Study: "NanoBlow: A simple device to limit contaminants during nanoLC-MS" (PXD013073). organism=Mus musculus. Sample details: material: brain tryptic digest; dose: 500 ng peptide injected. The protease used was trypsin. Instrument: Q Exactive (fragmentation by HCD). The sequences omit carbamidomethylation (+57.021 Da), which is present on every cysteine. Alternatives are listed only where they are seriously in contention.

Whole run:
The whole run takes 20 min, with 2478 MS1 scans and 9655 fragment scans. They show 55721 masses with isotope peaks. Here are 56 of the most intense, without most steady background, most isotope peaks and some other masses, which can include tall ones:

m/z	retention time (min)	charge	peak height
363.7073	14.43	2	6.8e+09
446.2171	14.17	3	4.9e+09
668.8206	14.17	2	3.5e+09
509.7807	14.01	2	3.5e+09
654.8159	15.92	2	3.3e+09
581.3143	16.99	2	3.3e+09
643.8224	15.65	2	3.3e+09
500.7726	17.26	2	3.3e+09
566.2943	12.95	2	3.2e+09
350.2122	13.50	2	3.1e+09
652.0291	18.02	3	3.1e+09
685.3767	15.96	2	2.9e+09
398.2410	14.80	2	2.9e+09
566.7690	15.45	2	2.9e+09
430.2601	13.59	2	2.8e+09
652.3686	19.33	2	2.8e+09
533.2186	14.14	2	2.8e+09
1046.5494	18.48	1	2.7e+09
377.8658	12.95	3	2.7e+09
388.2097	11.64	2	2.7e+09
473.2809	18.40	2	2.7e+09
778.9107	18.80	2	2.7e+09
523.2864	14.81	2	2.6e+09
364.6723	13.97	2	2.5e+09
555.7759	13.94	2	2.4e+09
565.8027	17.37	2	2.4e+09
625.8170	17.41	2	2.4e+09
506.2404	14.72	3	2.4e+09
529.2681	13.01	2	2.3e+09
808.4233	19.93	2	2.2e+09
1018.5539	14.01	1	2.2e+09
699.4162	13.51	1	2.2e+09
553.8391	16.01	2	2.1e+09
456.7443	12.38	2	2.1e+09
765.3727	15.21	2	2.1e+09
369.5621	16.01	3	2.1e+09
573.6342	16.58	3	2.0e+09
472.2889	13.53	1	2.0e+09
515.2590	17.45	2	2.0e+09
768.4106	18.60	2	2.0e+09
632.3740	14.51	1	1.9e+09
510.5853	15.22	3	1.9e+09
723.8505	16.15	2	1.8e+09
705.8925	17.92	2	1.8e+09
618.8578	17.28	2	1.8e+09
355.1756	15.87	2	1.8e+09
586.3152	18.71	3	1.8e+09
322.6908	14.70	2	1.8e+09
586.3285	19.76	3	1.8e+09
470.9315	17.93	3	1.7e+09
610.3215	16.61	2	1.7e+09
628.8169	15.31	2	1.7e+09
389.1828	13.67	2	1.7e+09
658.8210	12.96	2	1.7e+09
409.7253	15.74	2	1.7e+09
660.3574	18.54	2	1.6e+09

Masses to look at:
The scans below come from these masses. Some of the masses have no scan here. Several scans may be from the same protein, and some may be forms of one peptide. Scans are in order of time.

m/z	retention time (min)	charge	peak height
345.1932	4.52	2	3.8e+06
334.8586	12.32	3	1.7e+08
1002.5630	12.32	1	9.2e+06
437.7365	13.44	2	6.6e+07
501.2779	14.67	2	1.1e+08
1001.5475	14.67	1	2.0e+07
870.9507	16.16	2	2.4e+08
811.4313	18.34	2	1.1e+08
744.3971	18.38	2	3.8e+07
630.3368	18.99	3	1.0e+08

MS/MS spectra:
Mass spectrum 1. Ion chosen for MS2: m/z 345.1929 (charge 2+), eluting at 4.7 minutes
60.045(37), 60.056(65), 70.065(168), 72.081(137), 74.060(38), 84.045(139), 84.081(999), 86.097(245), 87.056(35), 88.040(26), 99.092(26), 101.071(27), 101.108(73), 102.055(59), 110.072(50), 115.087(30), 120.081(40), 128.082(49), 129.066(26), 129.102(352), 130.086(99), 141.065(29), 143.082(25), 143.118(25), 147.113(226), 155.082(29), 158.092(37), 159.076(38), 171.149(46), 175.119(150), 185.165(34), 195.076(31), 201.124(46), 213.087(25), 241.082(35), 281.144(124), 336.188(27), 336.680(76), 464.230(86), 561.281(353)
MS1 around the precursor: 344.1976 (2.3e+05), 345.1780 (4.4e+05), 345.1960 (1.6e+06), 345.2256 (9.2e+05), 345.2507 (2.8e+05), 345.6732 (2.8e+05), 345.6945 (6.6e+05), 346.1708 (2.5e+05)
Call: unassigned

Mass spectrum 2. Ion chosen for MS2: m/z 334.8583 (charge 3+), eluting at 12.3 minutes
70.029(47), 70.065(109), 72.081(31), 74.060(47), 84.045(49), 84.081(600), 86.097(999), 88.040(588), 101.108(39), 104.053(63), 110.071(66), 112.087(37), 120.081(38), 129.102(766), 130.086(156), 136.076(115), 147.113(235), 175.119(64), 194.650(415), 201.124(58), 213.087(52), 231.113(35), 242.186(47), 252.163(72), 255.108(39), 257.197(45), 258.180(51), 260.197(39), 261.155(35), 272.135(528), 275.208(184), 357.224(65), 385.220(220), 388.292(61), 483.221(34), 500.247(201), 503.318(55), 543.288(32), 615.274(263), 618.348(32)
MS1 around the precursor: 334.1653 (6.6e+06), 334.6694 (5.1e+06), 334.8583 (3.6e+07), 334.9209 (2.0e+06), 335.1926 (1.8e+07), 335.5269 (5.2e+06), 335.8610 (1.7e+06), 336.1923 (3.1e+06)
Call: RDLDDLKK (confidence 99%)
Protein: Sodium/potassium-transporting ATPase subunit alpha-3 (Atp1a3, Q6PIC6)
Peak labels: 74.060 [y1²⁺], 84.081 [immonium K-NH3], 86.097 [immonium L/I], 88.040 [immonium D], 101.108 [immonium K], 112.087 [immonium R-NH3], 129.102 [y1-H2O], 130.086 [y1-NH3], 147.113 [y1], 194.650 [y3²⁺], 242.186 [internal LK], 252.163 [y4²⁺], 255.108 [b2-NH3], 257.197 [y2-H2O], 258.180 [y2-NH3], 272.135 [b2], 275.208 [y2], 357.224 [a3], 385.220 [b3], 388.292 [y3], 483.221 [b4-NH3], 500.247 [b4], 503.318 [y4], 615.274 [b5], 618.348 [y5]

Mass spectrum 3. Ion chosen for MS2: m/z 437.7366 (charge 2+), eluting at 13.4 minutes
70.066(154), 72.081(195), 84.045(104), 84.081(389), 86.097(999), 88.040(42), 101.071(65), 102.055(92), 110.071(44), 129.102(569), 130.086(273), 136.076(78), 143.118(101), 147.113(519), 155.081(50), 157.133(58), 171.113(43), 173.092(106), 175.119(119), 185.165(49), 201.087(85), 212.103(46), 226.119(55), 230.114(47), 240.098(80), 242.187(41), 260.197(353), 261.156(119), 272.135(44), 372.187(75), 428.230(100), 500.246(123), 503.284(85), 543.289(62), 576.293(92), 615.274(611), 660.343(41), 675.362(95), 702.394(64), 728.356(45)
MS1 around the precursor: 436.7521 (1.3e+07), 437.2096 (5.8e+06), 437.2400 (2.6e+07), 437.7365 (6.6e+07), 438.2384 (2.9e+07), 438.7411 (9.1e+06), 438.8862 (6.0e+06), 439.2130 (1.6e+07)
Relative to scan 2, the neutral mass is about 128.09 Da lighter. Recurring here: that scan's b2, b4, b5 and y1. Moved by the same mass: that scan's y3 to 260.197 (y2 here).
Call: RDLDDLK (confidence 95%)
Protein: Sodium/potassium-transporting ATPase subunit alpha-3 (Atp1a3, Q6PIC6)
Peak labels: 84.081 [immonium K-NH3], 86.097 [immonium L/I], 88.040 [immonium D], 129.102 [y1-H2O], 130.086 [y1-NH3], 147.113 [y1], 242.187 [y2-H2O], 260.197 [y2], 272.135 [b2], 500.246 [b4], 615.274 [b5], 728.356 [b6]

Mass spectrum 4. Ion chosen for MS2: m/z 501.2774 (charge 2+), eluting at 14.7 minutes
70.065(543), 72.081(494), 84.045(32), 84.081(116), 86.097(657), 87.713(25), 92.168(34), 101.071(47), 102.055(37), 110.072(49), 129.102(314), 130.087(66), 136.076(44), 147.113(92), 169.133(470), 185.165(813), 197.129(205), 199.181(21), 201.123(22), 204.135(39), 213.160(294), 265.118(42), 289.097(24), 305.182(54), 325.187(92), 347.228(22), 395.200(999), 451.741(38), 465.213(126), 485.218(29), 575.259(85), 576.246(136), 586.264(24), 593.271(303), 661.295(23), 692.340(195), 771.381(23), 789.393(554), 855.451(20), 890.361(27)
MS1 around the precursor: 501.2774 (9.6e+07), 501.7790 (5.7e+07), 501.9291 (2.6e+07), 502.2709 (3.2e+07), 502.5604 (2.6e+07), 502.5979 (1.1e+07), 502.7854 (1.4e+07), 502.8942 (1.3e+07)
Call: VLPVQCTGK (confidence 99%)
Protein: Sodium/potassium-transporting ATPase subunit beta-1 (Atp1b1, P14094)
Peak labels: 70.065 [immonium P], 72.081 [immonium V], 84.045 [immonium Q-NH3], 84.081 [immonium K-NH3], 86.097 [immonium L/I], 101.071 [immonium Q], 129.102 [y1-H2O], 130.087 [y1-NH3], 147.113 [y1], 169.133 [internal PV-CO], 185.165 [a2], 197.129 [internal PV], 204.135 [y2], 213.160 [b2], 289.097 [internal QC], 305.182 [y3], 325.187 [internal PVQ], 395.200 [y7²⁺], 451.741 [y8²⁺], 465.213 [y4], 485.218 [internal PVQC], 575.259 [y5-H2O], 576.246 [y5-NH3], 586.264 [internal PVQCT], 593.271 [y5], 692.340 [y6], 771.381 [y7-H2O], 789.393 [y7]

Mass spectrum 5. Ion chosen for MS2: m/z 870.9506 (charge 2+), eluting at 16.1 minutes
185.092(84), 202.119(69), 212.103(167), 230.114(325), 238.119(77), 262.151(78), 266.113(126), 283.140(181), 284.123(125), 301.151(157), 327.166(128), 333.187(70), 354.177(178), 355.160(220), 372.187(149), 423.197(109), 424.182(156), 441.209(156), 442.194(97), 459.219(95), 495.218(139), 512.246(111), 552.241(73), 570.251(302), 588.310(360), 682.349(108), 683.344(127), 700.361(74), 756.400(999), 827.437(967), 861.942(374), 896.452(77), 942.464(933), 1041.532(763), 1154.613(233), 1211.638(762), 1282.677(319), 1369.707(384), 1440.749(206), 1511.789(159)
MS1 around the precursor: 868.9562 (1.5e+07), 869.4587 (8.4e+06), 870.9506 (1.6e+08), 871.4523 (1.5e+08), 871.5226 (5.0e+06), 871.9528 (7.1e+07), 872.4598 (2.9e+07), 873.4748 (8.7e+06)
Call: QTAASAGLVDAPAPSAASR (confidence 99%)
Protein: Synapsin-2 (Syn2, Q64332)
Peak labels: 185.092 [internal PS], 202.119 [a2], 212.103 [b2-H2O], 230.114 [b2], 262.151 [y2], 283.140 [b3-H2O], 284.123 [b3-NH3], 301.151 [b3], 327.166 [internal APSA], 333.187 [y3], 354.177 [b4-H2O], 355.160 [b4-NH3], 372.187 [b4], 441.209 [b5-H2O], 442.194 [b5-NH3], 459.219 [b5], 512.246 [b6-H2O], 570.251 [b7-NH3], 588.310 [y6], 682.349 [b8-H2O], 700.361 [b8], 756.400 [y8], 827.437 [y9], 861.942 [prec-H2O²⁺], 896.452 [b10-H2O], 942.464 [y10], 1041.532 [y11], 1154.613 [y12], 1211.638 [y13], 1282.677 [y14], 1369.707 [y15], 1440.749 [y16], 1511.789 [y17]

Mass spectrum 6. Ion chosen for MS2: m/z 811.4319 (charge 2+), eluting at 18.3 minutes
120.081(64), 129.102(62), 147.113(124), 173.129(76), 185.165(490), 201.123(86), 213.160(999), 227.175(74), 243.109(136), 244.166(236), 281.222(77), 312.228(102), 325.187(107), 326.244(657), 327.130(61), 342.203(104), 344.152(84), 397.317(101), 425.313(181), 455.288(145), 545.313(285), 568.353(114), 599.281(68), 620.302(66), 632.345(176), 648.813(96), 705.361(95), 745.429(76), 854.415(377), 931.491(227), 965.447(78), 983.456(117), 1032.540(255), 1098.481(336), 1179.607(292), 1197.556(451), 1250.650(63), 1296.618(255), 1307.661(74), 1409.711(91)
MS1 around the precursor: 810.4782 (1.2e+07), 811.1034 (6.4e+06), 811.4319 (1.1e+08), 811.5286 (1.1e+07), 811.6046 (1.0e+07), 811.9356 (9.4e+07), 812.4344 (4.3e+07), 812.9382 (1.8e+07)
Call: VLLVVDEPHTDWAK (confidence 99%)
Protein: Synapsin-2 (Syn2, Q64332)
Peak labels: 129.102 [y1-H2O], 147.113 [y1], 185.165 [a2], 201.123 [y2-NH3], 213.160 [b2], 227.175 [internal LL], 312.228 [internal LVV], 326.244 [b3], 397.317 [a4], 425.313 [b4], 599.281 [y10²⁺], 620.302 [y5], 648.813 [y11²⁺], 705.361 [y12²⁺], 854.415 [y7], 965.447 [y8-H2O], 983.456 [y8], 1098.481 [y9], 1197.556 [y10], 1296.618 [y11], 1409.711 [y12]

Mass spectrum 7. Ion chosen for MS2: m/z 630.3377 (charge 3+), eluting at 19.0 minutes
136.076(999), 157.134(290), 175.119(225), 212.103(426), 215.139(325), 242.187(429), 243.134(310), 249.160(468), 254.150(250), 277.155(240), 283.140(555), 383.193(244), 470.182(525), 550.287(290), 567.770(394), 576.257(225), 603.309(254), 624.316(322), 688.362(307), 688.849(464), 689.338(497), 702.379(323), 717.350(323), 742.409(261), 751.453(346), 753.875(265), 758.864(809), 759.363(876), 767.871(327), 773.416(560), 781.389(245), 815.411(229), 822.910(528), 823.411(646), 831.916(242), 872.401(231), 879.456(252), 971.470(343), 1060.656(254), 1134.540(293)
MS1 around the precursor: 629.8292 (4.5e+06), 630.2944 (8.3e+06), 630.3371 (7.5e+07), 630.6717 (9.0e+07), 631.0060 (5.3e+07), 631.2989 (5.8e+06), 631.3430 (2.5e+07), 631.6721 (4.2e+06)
Call: no confident match

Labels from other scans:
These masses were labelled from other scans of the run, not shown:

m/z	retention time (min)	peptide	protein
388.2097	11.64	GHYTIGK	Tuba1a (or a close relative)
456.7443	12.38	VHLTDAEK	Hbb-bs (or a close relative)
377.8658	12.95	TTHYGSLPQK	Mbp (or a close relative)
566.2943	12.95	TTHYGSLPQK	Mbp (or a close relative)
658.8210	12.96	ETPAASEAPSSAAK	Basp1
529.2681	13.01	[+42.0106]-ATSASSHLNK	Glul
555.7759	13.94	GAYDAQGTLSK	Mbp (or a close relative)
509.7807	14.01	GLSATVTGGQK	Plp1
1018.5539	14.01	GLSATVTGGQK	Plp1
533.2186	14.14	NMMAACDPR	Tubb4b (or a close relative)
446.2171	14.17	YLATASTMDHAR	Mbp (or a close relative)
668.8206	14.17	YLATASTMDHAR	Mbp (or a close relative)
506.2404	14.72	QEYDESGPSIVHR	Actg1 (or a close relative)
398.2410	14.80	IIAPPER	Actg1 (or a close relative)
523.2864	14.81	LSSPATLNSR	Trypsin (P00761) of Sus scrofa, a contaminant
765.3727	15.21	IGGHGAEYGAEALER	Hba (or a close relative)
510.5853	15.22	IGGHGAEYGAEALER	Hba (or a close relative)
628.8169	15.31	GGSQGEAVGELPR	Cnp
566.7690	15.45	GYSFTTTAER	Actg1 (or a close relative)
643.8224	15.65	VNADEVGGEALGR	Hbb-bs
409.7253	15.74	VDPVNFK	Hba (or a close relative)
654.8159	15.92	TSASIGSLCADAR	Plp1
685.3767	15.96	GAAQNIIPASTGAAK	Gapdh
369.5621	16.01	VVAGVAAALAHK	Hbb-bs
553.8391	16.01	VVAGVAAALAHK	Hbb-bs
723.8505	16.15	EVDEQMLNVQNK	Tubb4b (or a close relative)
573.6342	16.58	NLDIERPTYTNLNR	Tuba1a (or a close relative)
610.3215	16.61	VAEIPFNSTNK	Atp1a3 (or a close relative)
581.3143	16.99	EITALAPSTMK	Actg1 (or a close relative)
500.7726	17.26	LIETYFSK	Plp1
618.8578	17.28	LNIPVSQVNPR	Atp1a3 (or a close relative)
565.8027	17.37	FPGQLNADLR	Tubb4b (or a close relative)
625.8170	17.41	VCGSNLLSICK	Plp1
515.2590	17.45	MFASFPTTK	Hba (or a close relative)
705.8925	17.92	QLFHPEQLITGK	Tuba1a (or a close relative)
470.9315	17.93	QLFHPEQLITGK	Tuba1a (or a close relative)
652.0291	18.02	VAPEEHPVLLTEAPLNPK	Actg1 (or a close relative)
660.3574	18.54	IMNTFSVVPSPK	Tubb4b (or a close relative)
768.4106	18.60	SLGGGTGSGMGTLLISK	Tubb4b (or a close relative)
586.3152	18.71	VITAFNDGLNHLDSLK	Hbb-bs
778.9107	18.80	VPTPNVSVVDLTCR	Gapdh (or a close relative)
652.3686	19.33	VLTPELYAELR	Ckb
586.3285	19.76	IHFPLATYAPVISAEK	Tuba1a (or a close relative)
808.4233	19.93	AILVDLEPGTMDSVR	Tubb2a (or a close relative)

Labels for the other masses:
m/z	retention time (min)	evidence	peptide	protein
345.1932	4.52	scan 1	unknown	-
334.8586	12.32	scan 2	RDLDDLKK	Atp1a3
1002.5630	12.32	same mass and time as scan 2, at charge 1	RDLDDLKK	Atp1a3
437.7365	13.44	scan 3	RDLDDLK	Atp1a3
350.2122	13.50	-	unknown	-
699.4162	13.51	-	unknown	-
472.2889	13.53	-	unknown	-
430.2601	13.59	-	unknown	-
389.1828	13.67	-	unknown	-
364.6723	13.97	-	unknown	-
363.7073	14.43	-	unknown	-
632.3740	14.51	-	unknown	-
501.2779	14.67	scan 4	VLPVQCTGK	Atp1b1
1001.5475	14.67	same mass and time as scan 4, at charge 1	VLPVQCTGK	Atp1b1
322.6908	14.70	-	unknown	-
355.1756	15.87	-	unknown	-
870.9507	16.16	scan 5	QTAASAGLVDAPAPSAASR	Syn2
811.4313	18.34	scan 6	VLLVVDEPHTDWAK	Syn2
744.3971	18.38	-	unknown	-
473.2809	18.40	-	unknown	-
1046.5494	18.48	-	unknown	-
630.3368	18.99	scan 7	unknown	-

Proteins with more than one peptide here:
- Scans 2 and 3: 2 peptides of Sodium/potassium-transporting ATPase subunit alpha-3 (Atp1a3, Q6PIC6). These scans cover residues 20-27 of its 1013 residues.
- Scans 5 and 6: 2 peptides of Synapsin-2 (Syn2, Q64332). These scans cover residues 94-112 and 116-129 of its 586 residues.